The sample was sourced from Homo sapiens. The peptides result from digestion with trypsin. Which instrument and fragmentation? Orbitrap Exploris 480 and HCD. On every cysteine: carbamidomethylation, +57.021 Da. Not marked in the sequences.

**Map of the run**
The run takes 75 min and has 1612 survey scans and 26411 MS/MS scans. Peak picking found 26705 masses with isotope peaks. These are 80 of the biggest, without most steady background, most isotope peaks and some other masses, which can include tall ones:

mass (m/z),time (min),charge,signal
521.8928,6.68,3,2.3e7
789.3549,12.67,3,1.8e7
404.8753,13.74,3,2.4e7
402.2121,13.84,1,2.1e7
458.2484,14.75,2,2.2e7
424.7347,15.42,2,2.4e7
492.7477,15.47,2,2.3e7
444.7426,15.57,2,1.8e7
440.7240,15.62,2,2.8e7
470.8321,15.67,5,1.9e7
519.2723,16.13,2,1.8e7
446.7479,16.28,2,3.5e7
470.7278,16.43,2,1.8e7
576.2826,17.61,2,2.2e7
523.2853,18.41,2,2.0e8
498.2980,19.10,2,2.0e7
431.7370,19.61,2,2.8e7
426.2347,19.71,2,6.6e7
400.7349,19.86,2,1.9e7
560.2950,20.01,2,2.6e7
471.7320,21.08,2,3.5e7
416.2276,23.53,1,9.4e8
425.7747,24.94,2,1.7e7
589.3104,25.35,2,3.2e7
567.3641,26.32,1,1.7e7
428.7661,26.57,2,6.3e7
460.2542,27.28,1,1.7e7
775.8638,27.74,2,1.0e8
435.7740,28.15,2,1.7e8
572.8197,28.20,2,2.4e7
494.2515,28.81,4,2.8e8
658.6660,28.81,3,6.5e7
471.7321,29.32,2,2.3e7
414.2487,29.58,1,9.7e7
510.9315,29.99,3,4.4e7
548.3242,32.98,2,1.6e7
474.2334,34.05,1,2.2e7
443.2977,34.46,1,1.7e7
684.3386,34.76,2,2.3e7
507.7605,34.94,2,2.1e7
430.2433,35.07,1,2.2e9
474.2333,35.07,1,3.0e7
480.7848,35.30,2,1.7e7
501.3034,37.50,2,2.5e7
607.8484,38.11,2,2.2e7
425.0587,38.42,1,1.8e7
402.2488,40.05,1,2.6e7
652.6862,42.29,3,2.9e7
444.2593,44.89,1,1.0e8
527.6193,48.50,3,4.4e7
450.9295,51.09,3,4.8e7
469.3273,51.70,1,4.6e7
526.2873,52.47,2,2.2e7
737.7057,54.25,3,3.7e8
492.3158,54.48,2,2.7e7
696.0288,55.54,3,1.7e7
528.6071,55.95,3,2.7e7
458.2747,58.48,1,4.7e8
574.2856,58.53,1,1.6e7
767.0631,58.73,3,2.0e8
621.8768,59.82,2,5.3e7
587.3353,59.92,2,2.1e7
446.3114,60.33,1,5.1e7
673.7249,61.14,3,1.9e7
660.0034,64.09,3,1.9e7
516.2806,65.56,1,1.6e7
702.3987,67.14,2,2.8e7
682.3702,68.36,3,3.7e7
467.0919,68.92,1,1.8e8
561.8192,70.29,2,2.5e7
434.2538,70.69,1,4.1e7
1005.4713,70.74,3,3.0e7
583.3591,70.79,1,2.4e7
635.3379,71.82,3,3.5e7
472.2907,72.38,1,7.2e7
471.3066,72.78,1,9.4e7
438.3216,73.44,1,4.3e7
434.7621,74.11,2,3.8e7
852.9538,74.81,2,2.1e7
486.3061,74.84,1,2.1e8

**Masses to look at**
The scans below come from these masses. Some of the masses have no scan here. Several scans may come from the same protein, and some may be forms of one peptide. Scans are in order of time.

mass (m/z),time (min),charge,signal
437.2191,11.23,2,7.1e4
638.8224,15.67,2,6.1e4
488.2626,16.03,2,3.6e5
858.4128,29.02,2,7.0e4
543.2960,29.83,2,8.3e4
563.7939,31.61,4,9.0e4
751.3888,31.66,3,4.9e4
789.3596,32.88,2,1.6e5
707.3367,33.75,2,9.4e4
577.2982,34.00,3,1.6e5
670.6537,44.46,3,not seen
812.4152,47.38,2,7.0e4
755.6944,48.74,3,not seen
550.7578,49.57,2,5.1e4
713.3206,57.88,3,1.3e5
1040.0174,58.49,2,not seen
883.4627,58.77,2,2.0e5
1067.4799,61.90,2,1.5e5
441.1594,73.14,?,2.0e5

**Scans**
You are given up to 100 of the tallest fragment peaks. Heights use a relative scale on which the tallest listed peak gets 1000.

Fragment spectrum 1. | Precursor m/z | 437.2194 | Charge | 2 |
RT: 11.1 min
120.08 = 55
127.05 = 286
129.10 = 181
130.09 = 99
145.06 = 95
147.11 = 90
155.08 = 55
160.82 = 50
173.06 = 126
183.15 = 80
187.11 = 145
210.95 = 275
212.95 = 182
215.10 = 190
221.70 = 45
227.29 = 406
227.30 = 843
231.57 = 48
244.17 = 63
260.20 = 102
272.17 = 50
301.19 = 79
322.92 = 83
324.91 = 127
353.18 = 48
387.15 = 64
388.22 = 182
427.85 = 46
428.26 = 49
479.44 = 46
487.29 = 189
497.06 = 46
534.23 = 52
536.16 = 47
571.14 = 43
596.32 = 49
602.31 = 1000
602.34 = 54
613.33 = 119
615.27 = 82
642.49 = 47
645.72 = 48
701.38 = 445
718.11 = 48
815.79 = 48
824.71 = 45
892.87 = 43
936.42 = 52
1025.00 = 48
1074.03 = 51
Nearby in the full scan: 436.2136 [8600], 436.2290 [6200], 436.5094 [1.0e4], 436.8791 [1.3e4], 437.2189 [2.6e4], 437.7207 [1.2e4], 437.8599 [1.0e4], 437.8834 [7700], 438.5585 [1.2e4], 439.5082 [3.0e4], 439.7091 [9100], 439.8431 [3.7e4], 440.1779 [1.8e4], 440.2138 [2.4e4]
Sequences that fit:
1. GDVDVSGPK (high)
Matched peaks: 147.11: y1, 244.17: y2, 301.19: y3, 388.22: y4, 487.29: y5, 602.31: y6, 701.38: y7, 173.06: b2, 387.15: b4, 129.10: y1-18, 130.09: y1-17, 145.06: a2

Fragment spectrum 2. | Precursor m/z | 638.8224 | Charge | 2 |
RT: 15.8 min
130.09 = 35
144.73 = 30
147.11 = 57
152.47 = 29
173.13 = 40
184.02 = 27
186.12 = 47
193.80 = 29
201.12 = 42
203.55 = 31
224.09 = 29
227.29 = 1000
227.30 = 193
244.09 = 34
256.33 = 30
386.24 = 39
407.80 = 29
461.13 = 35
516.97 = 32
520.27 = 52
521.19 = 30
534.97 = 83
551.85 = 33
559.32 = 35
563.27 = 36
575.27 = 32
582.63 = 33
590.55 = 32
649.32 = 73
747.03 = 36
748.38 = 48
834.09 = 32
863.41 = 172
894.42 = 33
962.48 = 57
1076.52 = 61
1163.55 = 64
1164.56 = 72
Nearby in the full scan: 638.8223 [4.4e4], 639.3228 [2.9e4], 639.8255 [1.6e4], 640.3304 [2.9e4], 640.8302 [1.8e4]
Sequences that fit:
1. ISNVDVETQSGK (high)
Matched peaks: 147.11: y1, 520.27: y5, 649.32: y6, 748.38: y7, 863.41: y8, 962.48: y9, 1076.52: y10, 1163.55: y11, 201.12: b2, 130.09: y1-17, 186.12: y2-18, 173.13: a2, 1164.56: y11 13C

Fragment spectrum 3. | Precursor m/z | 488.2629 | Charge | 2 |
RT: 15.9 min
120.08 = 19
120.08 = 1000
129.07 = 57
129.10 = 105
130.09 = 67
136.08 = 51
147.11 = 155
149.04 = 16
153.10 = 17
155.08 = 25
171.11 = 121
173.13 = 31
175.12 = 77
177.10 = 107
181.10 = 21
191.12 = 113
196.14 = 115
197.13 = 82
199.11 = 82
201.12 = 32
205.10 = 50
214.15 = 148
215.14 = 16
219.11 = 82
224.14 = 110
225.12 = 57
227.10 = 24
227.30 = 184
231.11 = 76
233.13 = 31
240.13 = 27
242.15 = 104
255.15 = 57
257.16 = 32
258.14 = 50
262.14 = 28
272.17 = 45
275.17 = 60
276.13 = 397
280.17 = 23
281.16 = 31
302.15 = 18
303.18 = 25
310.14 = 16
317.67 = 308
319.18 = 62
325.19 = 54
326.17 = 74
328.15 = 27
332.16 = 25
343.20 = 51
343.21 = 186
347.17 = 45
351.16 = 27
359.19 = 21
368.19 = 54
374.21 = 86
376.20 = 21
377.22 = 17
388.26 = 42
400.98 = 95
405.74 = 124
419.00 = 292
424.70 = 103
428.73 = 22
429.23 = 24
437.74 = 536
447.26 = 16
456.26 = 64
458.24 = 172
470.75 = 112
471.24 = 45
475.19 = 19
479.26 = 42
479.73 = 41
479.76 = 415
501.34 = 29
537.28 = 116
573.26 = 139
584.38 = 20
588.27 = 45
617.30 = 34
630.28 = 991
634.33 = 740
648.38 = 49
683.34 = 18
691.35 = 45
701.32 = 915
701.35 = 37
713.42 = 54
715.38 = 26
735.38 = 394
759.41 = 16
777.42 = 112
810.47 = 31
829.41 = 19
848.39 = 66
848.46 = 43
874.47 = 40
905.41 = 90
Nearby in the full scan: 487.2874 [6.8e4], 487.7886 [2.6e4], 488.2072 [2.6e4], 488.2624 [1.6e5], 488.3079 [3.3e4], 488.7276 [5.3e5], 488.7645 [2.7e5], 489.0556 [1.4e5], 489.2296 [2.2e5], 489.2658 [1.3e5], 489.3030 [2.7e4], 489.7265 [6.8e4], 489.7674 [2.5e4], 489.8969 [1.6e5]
Sequences that fit:
1. TPEM(ox)IIQK (high)
Matched peaks: 147.11: y1, 275.17: y2, 388.26: y3, 501.34: y4, 648.38: y5, 777.42: y6, 874.47: y7, 437.74: y7^2, 199.11: b2, 328.15: b3, 475.19: b4, 588.27: b5, 701.35: b6, 829.41: b7, 129.10: y1-18, 130.09: y1-17, 257.16: y2-18, 258.14: y2-17, 584.38: y5-64, 713.42: y6-64, 759.41: y6-18, 810.47: y7-64, 405.74: y7-64^2, 428.73: y7-18^2, 429.23: y7-17^2, 181.10: b2-18, 310.14: b3-18, 683.34: b6-18, 171.11: a2, 456.26: prec-64^2, 479.26: prec-18^2

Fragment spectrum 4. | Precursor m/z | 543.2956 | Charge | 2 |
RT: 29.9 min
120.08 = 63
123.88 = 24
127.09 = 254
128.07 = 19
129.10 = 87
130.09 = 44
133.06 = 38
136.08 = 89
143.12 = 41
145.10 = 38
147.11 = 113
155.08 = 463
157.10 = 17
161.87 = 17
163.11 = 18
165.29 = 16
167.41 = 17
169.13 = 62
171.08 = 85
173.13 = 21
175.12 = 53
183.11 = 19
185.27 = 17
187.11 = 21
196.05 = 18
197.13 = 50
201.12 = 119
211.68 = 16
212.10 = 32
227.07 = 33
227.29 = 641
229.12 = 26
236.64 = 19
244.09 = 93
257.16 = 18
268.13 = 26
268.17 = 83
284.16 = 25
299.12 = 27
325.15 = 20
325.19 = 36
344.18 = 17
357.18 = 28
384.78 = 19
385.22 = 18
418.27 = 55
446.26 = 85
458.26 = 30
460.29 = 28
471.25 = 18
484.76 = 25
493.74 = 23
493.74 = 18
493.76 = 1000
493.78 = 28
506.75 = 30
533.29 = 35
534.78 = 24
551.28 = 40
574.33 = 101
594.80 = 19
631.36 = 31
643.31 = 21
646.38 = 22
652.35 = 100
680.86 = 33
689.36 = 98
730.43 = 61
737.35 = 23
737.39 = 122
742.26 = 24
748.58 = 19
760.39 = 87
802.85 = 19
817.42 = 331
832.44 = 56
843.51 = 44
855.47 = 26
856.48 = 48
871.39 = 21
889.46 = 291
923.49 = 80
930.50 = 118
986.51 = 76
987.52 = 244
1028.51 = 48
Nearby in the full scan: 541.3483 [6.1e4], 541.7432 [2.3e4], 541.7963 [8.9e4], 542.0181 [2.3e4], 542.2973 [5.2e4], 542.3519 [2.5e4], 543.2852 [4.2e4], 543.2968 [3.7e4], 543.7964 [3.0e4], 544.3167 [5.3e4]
Sequences that fit:
1. VPGGEIDASLK (high)
Matched peaks: 147.11: y1, 418.27: y4, 533.29: y5, 646.38: y6, 832.44: y8, 889.46: y9, 986.51: y10, 493.76: y10^2, 197.13: b2, 129.10: y1-18, 130.09: y1-17, 484.76: y10-18^2, 169.13: a2, 534.78: prec-17^2, 212.10: internal PGG, 244.09: internal GGE, 357.18: internal GGEI

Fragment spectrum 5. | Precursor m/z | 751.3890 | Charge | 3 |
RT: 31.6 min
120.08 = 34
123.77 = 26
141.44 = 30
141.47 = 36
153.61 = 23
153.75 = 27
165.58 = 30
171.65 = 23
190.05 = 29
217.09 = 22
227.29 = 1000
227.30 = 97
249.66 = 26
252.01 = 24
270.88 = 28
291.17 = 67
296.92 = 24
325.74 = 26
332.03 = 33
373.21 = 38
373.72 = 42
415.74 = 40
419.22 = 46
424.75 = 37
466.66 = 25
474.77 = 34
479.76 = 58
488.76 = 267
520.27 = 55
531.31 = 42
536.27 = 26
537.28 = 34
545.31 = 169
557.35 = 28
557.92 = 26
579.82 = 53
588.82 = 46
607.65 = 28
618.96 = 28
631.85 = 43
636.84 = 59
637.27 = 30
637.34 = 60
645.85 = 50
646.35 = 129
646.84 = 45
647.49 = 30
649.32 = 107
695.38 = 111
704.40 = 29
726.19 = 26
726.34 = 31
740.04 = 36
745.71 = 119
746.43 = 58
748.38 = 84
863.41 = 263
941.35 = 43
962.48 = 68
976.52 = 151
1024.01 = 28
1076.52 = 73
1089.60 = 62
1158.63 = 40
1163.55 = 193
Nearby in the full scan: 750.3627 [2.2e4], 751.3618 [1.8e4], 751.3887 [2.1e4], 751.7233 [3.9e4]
Compared with scan 2, the neutral mass is about 975.51 Da heavier. Shared peaks include scan 2's y5, y6, y7, y8, y9, y10 and y11.
Sequences that fit:
1. IPRHELTEISNVDVETQSGK (high)
Matched peaks: 291.17: y3, 419.22: y4, 520.27: y5, 649.32: y6, 748.38: y7, 863.41: y8, 962.48: y9, 1076.52: y10, 1163.55: y11, 746.43: b6, 373.72: b6^2, 976.52: b8, 488.76: b8^2, 1089.60: b9, 545.31: b9^2, 588.82: b10^2, 645.85: b11^2, 695.38: b12^2, 479.76: b8-18^2, 1158.63: b10-18, 579.82: b10-18^2, 636.84: b11-18^2, 745.71: prec-17^3, 637.34: b11-18^2 13C

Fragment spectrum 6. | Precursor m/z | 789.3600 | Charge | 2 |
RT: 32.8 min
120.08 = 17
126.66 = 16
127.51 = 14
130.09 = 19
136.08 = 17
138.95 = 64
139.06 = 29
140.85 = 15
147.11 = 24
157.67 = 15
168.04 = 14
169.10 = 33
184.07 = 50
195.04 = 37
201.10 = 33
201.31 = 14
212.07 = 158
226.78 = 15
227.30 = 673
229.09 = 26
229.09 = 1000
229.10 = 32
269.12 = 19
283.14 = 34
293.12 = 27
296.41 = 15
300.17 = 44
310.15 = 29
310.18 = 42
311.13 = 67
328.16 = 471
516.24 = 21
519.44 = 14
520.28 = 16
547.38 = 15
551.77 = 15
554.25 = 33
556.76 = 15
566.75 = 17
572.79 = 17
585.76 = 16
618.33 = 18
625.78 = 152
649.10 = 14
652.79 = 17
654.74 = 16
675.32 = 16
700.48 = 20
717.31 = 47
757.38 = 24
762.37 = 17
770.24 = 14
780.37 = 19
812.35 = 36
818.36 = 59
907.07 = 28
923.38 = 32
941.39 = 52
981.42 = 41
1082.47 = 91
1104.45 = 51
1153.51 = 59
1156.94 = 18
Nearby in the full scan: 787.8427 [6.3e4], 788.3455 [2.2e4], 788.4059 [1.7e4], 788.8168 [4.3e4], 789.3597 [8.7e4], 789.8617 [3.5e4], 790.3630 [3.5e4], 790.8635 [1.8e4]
Sequences that fit:
1. NNVPATYTYDEYK (high)
Matched peaks: 147.11: y1, 310.18: y2, 554.25: y4, 717.31: y5, 818.36: y6, 981.42: y7, 1082.47: y8, 1153.51: y9, 625.78: y10^2, 675.32: y11^2, 229.09: b2, 328.16: b3, 130.09: y1-17, 212.07: b2-17, 310.15: b3-18, 311.13: b3-17, 201.10: a2, 300.17: a3, 169.10: internal PA, 136.08: Y immonium

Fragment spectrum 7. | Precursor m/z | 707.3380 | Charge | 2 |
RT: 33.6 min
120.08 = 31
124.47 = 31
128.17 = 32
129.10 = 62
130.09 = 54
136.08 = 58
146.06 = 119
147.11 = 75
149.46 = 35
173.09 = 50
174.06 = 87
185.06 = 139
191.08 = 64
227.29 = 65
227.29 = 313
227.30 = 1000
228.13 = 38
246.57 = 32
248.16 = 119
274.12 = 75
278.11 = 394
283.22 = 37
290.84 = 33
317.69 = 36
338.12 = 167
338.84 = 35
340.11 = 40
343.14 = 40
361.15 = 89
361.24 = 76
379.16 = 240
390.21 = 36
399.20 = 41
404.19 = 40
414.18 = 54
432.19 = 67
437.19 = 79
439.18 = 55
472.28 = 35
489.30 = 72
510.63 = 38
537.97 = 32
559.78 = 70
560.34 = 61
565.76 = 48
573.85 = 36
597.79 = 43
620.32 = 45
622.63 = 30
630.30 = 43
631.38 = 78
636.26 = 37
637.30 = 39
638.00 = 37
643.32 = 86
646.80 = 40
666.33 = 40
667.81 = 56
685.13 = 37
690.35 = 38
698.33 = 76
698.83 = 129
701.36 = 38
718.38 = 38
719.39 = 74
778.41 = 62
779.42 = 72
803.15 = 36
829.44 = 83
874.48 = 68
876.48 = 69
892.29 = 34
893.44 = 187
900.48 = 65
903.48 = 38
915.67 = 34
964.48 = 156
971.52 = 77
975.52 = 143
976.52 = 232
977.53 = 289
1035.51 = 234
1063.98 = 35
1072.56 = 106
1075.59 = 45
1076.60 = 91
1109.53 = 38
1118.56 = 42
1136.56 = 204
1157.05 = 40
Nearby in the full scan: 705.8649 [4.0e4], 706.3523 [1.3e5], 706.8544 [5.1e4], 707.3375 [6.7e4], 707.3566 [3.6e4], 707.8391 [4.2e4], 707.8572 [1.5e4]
Sequences that fit:
1. SW(kyn)TAADM(ox)AAQITK (fairly high)
Matched peaks: 147.11: y1, 248.16: y2, 361.24: y3, 489.30: y4, 560.34: y5, 631.38: y6, 778.41: y7, 893.44: y8, 964.48: y9, 1035.51: y10, 1136.56: y11, 278.11: b2, 379.16: b3, 636.26: b6, 129.10: y1-18, 130.09: y1-17, 472.28: y4-17, 829.44: y8-64, 900.48: y9-64, 971.52: y10-64, 1072.56: y11-64, 1118.56: y11-18, 559.78: y11-18^2, 361.15: b3-18, 432.19: b4-18, 698.33: prec-18^2, 698.83: prec-18^2 13C

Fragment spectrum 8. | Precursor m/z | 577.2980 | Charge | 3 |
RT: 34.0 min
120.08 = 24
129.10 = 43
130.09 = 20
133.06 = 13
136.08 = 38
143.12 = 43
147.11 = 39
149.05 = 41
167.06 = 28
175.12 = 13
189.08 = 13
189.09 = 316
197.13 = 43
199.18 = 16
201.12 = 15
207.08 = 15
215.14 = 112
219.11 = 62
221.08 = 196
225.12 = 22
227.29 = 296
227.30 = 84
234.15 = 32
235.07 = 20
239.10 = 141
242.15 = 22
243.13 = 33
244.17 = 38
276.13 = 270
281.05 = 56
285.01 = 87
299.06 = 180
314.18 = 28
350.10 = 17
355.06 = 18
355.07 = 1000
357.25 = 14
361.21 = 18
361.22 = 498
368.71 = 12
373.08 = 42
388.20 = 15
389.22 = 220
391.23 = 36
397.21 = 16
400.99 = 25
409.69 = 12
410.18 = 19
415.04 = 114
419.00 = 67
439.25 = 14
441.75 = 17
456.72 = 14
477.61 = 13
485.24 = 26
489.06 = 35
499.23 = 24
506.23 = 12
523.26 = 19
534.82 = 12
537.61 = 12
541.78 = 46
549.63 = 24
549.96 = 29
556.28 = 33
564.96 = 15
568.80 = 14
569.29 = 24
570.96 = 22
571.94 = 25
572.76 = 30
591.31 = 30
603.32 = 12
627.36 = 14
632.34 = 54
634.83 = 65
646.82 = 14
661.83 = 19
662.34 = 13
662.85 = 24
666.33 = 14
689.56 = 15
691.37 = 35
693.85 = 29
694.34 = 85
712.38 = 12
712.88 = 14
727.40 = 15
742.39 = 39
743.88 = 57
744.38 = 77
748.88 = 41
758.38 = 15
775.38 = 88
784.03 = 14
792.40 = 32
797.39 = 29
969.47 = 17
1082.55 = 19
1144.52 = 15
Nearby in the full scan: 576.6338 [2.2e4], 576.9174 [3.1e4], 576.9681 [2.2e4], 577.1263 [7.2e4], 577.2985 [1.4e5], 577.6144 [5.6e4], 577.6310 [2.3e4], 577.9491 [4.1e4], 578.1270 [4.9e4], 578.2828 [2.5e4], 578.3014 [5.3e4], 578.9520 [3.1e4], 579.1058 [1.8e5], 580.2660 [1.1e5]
Sequences that fit:
1. ELVGREM(ox)GVDVHFPK at M+1 (fairly high)
Matched peaks: 147.11: y1, 244.17: y2, 391.23: y3, 627.36: y5, 314.18: y5^2, 742.39: y6, 523.26: y9^2, 694.34: y12^2, 743.88: y13^2, 243.13: b2, 129.10: y1-18, 130.09: y1-17, 662.34: y12-64^2, 225.12: b2-18, 215.14: a2, 570.96: prec-18^3, 120.08: F immonium, 662.85: y12-64^2 13C, 744.38: y13^2 13C

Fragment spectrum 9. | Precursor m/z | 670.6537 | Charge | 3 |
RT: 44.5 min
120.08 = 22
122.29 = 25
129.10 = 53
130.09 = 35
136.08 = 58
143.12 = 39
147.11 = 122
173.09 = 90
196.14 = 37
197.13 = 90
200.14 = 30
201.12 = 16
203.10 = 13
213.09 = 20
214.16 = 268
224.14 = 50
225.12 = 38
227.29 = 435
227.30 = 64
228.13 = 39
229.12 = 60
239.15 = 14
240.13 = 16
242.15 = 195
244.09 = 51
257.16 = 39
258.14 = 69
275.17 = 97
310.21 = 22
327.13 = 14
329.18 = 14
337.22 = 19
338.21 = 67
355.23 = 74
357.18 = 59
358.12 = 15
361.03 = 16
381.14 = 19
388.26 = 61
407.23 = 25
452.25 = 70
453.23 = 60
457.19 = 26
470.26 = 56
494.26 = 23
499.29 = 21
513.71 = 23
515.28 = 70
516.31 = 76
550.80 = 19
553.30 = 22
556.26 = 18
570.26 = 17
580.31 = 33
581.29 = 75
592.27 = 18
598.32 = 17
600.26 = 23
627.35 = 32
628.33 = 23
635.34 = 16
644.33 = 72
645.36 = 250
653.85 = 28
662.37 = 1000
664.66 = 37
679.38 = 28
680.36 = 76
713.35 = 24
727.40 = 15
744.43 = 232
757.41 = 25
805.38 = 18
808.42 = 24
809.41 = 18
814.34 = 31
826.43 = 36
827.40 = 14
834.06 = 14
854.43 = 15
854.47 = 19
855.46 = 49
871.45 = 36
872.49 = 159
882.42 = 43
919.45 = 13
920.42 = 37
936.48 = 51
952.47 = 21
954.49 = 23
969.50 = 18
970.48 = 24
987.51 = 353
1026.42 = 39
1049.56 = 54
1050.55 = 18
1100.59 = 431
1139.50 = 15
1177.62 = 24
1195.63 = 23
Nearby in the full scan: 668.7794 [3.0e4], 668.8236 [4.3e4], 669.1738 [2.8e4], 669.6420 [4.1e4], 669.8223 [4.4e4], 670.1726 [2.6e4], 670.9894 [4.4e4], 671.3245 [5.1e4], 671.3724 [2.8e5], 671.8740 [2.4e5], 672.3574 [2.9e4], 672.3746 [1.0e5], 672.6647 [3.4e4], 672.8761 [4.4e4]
Sequences that fit:
1. LDVHM(ox)DSPDINIEGPDVK (fairly high)
Matched peaks: 147.11: y1, 515.28: y5, 258.14: y5^2, 644.33: y6, 757.41: y7, 871.45: y8, 229.12: b2, 814.34: b7, 1026.42: b9, 513.71: b9^2, 1139.50: b10, 570.26: b10^2, 129.10: y1-18, 130.09: y1-17, 854.43: y8-17, 882.42: y16-18^2, 201.12: a2

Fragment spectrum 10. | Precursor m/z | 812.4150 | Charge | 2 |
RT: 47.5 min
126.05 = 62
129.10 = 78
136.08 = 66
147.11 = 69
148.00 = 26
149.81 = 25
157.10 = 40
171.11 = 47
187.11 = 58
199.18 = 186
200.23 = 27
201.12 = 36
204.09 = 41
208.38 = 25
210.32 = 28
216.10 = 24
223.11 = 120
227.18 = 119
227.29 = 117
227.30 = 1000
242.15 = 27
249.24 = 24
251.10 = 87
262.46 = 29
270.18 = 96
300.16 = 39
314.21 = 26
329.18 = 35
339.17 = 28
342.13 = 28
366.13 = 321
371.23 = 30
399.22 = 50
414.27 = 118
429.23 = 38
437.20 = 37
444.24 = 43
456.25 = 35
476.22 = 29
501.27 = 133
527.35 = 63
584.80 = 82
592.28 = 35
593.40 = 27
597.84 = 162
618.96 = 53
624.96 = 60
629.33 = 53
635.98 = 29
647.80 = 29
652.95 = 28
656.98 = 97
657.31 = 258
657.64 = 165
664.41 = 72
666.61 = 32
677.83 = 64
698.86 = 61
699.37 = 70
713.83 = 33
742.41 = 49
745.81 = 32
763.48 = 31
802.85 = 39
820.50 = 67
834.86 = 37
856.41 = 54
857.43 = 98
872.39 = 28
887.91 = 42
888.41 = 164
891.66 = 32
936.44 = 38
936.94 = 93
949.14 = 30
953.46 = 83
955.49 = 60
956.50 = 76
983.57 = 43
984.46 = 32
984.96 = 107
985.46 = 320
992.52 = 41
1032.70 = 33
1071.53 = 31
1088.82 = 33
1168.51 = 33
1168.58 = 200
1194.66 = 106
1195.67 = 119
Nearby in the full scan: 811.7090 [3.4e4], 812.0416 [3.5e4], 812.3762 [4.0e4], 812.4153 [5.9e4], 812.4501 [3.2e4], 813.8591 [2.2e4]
Sequences that fit:
1. VGLEGPDVDLQGPEAK (high)
Matched peaks: 147.11: y1, 444.24: y4, 501.27: y5, 629.33: y6, 742.41: y7, 857.43: y8, 956.50: y9, 1071.53: y10, 1168.58: y11, 584.80: y11^2, 677.83: y13^2, 157.10: b2, 270.18: b3, 399.22: b4, 456.25: b5, 201.12: y2-17, 329.18: y3-18, 129.10: a2, 371.23: a4

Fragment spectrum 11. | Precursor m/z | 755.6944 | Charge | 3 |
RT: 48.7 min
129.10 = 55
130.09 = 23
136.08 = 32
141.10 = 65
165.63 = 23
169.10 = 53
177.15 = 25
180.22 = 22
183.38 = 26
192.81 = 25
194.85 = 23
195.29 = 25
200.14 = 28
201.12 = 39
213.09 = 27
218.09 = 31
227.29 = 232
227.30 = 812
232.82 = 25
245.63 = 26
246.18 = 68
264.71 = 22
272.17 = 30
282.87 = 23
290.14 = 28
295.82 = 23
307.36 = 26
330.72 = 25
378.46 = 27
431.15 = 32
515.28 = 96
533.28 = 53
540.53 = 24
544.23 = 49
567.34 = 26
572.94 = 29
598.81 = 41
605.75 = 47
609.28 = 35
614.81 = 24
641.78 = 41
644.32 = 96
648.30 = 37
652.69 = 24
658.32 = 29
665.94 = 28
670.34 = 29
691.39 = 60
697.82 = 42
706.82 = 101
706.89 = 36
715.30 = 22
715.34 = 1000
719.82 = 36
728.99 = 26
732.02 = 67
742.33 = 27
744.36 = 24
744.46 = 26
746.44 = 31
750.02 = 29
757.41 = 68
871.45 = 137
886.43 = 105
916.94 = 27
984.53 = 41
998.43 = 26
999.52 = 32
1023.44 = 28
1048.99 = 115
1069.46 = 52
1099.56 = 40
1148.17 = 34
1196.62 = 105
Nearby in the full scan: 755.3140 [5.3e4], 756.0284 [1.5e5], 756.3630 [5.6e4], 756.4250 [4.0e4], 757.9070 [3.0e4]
Against scan 9, this peptide measures about 255.12 Da heavier. Recurring here: scan 9's y5, y6, y7 and y8. Shifted by that mass, divided by the ion's charge: that scan's b7 to 1069.46 (b10 here), b10^2 to 697.82 (b13^2 here).
Sequences that fit:
1. APSLDVHM(ox)DSPDINIEGPDVK (fairly high)
Matched peaks: 246.18: y2, 515.28: y5, 644.32: y6, 757.41: y7, 871.45: y8, 984.53: y9, 1099.56: y10, 1196.62: y11, 598.81: y11^2, 1048.99: y19^2, 732.02: y20^3, 169.10: b2, 1069.46: b10, 697.82: b13^2, 129.10: y1-18, 130.09: y1-17, 141.10: a2, 750.02: prec-17^3

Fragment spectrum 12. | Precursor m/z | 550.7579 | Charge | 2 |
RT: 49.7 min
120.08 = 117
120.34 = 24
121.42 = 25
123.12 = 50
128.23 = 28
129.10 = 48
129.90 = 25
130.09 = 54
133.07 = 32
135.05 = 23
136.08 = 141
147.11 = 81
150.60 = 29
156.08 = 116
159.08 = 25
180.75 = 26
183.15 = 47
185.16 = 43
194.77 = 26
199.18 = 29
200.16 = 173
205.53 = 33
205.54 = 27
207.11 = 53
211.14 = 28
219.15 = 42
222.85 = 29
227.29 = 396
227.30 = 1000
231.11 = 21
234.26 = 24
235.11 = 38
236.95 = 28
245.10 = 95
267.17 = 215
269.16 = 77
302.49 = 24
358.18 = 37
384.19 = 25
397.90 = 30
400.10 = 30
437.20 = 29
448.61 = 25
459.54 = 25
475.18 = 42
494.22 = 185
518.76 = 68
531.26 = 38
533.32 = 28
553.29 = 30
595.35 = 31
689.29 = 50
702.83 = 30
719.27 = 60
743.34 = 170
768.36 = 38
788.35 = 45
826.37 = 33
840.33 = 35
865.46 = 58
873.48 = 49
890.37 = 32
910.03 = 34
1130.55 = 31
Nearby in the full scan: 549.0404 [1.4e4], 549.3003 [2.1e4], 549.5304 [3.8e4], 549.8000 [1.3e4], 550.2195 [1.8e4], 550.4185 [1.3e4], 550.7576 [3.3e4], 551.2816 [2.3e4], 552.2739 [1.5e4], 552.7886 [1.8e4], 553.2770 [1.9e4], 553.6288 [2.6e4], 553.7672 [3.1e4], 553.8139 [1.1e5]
Sequences that fit:
1. IPM(ox)PDFDLH (high)
Matched peaks: 156.08: y1, 269.16: y2, 384.19: y3, 531.26: y4, 743.34: y6, 890.37: y7, 494.22: y8^2, 211.14: b2, 358.18: b3, 826.37: y7-64, 768.36: b7-64, 183.15: a2, 518.76: prec-64^2, 120.08: F immonium

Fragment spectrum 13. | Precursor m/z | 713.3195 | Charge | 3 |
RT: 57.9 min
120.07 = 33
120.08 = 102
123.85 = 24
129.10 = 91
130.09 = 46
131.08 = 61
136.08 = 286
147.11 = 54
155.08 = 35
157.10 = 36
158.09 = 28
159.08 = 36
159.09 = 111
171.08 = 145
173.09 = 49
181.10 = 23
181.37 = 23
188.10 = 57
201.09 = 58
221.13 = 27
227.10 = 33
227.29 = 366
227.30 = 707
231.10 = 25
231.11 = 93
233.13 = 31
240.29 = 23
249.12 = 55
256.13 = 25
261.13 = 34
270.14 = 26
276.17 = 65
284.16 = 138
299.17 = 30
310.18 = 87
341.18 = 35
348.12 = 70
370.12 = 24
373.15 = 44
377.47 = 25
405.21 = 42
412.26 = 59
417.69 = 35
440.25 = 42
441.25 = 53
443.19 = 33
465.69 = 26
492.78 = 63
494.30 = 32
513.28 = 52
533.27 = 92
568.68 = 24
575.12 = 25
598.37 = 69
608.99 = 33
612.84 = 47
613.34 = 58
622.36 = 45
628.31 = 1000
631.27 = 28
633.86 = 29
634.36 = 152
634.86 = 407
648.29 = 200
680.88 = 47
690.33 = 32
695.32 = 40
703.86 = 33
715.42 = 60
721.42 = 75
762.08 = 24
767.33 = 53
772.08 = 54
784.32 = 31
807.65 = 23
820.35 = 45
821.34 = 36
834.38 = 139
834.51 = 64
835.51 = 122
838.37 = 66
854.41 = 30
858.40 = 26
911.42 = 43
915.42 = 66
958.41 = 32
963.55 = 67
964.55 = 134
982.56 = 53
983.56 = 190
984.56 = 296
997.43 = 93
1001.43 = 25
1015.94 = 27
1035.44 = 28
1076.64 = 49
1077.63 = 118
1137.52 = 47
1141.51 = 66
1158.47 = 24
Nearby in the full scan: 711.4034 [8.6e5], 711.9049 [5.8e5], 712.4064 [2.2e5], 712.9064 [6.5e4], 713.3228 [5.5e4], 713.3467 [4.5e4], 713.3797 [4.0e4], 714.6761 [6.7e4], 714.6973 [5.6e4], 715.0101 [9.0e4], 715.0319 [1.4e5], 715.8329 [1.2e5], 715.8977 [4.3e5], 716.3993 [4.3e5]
Sequences that fit:
1. APW(kyn)IEQEGPEYWDQETR (very low)
2. APWIEQEGPEYW(kyn)DQETR (very low)
Matched peaks (top candidate): 276.17: y2, 405.21: y3, 533.27: y4, 648.29: y5, 834.38: y6, 417.69: y6^2, 997.43: y7, 858.40: b7, 915.42: b8, 1141.51: b10, 158.09: y1-17, 631.27: y5-17, 136.08: Y immonium, 159.09: W immonium

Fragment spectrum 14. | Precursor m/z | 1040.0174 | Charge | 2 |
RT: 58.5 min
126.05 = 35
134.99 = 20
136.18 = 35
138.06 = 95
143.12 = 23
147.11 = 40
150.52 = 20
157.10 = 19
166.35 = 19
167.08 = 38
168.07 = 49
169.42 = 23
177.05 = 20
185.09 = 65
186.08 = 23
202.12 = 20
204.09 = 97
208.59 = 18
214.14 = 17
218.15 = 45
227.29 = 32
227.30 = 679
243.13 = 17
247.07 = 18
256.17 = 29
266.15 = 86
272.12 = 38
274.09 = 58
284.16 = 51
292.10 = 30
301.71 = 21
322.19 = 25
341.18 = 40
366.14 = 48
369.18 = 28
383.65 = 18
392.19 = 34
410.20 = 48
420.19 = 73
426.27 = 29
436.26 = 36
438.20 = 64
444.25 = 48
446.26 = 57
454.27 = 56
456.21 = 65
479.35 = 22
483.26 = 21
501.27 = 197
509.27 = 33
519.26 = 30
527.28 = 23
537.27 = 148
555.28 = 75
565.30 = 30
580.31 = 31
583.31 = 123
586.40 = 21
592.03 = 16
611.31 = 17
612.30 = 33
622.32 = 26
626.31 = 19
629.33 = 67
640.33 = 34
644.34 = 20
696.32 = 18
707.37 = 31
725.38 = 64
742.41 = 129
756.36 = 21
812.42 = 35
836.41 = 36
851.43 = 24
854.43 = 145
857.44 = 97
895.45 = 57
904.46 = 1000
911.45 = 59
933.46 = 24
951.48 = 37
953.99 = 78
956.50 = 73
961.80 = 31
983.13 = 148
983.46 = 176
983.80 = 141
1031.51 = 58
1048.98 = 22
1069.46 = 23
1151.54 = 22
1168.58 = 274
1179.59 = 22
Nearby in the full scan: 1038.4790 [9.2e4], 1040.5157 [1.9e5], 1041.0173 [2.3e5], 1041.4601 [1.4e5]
Relative to scan 10, the neutral mass is about 455.20 Da heavier. The peaks in common include scan 10's y1, y4, y5, y6, y7, y8, y9 and y11. Moved by the same mass, divided by the ion's charge: that scan's b2 to 612.30 (b7 here), b3 to 725.38 (b8 here), b4 to 854.43 (b9 here), b5 to 911.45 (b10 here), y11^2 to 812.42 (y16^2 here).
Sequences that fit:
1. GDVPSVGLEGPDVDLQGPEAK (high)
Matched peaks: 147.11: y1, 218.15: y2, 444.25: y4, 501.27: y5, 629.33: y6, 742.41: y7, 857.44: y8, 956.50: y9, 1168.58: y11, 812.42: y16^2, 904.46: y18^2, 953.99: y19^2, 272.12: b3, 369.18: b4, 456.21: b5, 555.28: b6, 612.30: b7, 725.38: b8, 854.43: b9, 911.45: b10, 483.26: y5-18, 611.31: y6-18, 895.45: y18-18^2, 438.20: b5-18, 537.27: b6-18, 707.37: b8-18, 836.41: b9-18, 341.18: a4, 527.28: a6, 157.10: internal VG, 167.08: internal PS-18, 185.09: internal PS, 243.13: internal LE, 266.15: internal VPS-18, 284.16: internal VPS, 454.27: internal PSVGL, 583.31: internal PSVGLE

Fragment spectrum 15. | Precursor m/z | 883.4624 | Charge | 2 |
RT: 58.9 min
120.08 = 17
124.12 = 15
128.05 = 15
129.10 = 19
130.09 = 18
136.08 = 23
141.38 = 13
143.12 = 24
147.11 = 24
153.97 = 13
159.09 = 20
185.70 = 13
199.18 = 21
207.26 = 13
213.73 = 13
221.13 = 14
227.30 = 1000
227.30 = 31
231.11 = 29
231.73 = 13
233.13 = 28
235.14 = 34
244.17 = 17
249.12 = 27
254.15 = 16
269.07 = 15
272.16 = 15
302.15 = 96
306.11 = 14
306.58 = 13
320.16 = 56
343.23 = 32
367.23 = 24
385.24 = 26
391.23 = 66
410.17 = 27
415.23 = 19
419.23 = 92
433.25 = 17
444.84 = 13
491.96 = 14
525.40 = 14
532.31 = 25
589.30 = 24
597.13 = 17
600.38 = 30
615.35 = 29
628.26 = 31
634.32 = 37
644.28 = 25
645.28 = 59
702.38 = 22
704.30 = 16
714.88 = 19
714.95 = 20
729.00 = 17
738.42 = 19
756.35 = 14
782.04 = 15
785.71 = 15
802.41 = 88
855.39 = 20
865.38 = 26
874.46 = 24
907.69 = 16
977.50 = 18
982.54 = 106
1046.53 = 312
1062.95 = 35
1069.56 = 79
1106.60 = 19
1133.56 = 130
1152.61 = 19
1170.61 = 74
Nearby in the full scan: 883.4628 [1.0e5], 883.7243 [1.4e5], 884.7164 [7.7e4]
Sequences that fit:
1. FTAVLTSPFPASGM(ox)PVK (high)
Matched peaks: 147.11: y1, 343.23: y3, 634.32: y6, 802.41: y8, 1046.53: y10, 1133.56: y11, 249.12: b2, 320.16: b3, 419.23: b4, 532.31: b5, 129.10: y1-18, 130.09: y1-17, 738.42: y8-64, 982.54: y10-64, 1069.56: y11-64, 1170.61: y12-64, 714.88: y14-18^2, 231.11: b2-18, 302.15: b3-18, 615.35: b6-18, 702.38: b7-18, 221.13: a2, 391.23: a4, 874.46: prec-18^2, 254.15: internal TAV-18, 272.16: internal TAV, 385.24: internal TAVL, 120.08: F immonium

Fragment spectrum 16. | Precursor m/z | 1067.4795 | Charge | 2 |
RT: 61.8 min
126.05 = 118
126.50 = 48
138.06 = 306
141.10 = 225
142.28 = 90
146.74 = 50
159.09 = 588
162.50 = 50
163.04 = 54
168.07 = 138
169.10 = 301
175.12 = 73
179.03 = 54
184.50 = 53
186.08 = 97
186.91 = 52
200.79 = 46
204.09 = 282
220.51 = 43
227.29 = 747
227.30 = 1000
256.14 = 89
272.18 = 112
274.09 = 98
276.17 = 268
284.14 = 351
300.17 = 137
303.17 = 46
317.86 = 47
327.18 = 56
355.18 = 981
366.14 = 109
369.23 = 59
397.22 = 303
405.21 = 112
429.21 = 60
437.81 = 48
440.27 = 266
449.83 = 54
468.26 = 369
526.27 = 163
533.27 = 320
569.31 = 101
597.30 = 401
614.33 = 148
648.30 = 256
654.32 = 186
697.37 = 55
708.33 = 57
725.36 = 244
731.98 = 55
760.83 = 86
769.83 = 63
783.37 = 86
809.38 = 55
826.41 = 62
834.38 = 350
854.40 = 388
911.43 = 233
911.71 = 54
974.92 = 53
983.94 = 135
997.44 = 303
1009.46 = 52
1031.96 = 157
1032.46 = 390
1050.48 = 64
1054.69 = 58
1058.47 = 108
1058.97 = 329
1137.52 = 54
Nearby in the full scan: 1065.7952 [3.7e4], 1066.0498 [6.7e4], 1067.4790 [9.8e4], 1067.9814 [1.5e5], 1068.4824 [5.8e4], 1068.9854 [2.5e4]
Sequences that fit:
1. APWIEQEGPEYWDQETR (high)
Matched peaks: 175.12: y1, 276.17: y2, 405.21: y3, 533.27: y4, 648.30: y5, 834.38: y6, 997.44: y7, 1031.96: y16^2, 169.10: b2, 355.18: b3, 468.26: b4, 597.30: b5, 725.36: b6, 854.40: b7, 911.43: b8, 1137.52: b10, 974.92: y15-17^2, 708.33: b6-17, 141.10: a2, 327.18: a3, 440.27: a4, 569.31: a5, 697.37: a6, 826.41: a7, 1058.47: prec-18^2, 1058.97: prec-17^2, 256.14: internal PW-28, 272.18: internal WI-28, 284.14: internal PW, 300.17: internal WI, 397.22: internal PWI, 429.21: internal WIE, 526.27: internal PWIE, 654.32: internal PWIEQ, 783.37: internal PWIEQE, 159.09: W immonium

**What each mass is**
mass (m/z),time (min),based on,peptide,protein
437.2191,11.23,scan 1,GDVDVSGPK,AHNAK
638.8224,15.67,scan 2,ISNVDVETQSGK,AHNAK
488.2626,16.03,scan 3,TPEM(ox)IIQK,AHNAK
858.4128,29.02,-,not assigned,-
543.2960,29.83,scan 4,VPGGEIDASLK,AHNAK
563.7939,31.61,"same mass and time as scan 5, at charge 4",IPRHELTEISNVDVETQSGK,AHNAK
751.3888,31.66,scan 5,IPRHELTEISNVDVETQSGK,AHNAK
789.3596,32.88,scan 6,NNVPATYTYDEYK,COL8A2
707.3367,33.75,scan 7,SW(kyn)TAADM(ox)AAQITK,HLA-A (or a close relative)
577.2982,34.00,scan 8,ELVGREM(ox)GVDVHFPK at M+1,AHNAK
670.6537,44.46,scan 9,LDVHM(ox)DSPDINIEGPDVK,AHNAK
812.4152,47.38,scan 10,VGLEGPDVDLQGPEAK,AHNAK
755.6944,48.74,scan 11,APSLDVHM(ox)DSPDINIEGPDVK,AHNAK
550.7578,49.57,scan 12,IPM(ox)PDFDLH,AHNAK
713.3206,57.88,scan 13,APW(kyn)IEQEGPEYWDQETR (only a guess),"HLA-A, if the peptide is right"
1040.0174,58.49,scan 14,GDVPSVGLEGPDVDLQGPEAK,AHNAK
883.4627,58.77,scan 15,FTAVLTSPFPASGM(ox)PVK,COL8A2
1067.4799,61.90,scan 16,APWIEQEGPEYWDQETR,HLA-A
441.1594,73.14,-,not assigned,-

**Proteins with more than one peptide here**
- Scans 1, 2, 3, 4, 5, 8, 9, 10, 11, 12 and 14: 11 peptides of Neuroblast differentiation-associated protein AHNAK (AHNAK, Q09666). These scans cover residues 184-203, 490-497, 2963-2971, 3309-3317, 4951-4971, 5046-5056, 5210-5230 and 5672-5686 of its 5890 residues.
- Scans 6 and 15: 2 peptides of Collagen alpha-2(VIII) chain (COL8A2, P25067). These scans cover residues 577-593 and 640-652 of its 703 residues.
- Scans 7 and 16: 2 peptides of HLA class I histocompatibility antigen, A alpha chain (HLA-A, P04439). These scans cover residues 73-89 and 156-168 of its 365 residues. 1 of the peptides could also come from a close relative. Scan 13 may belong here too.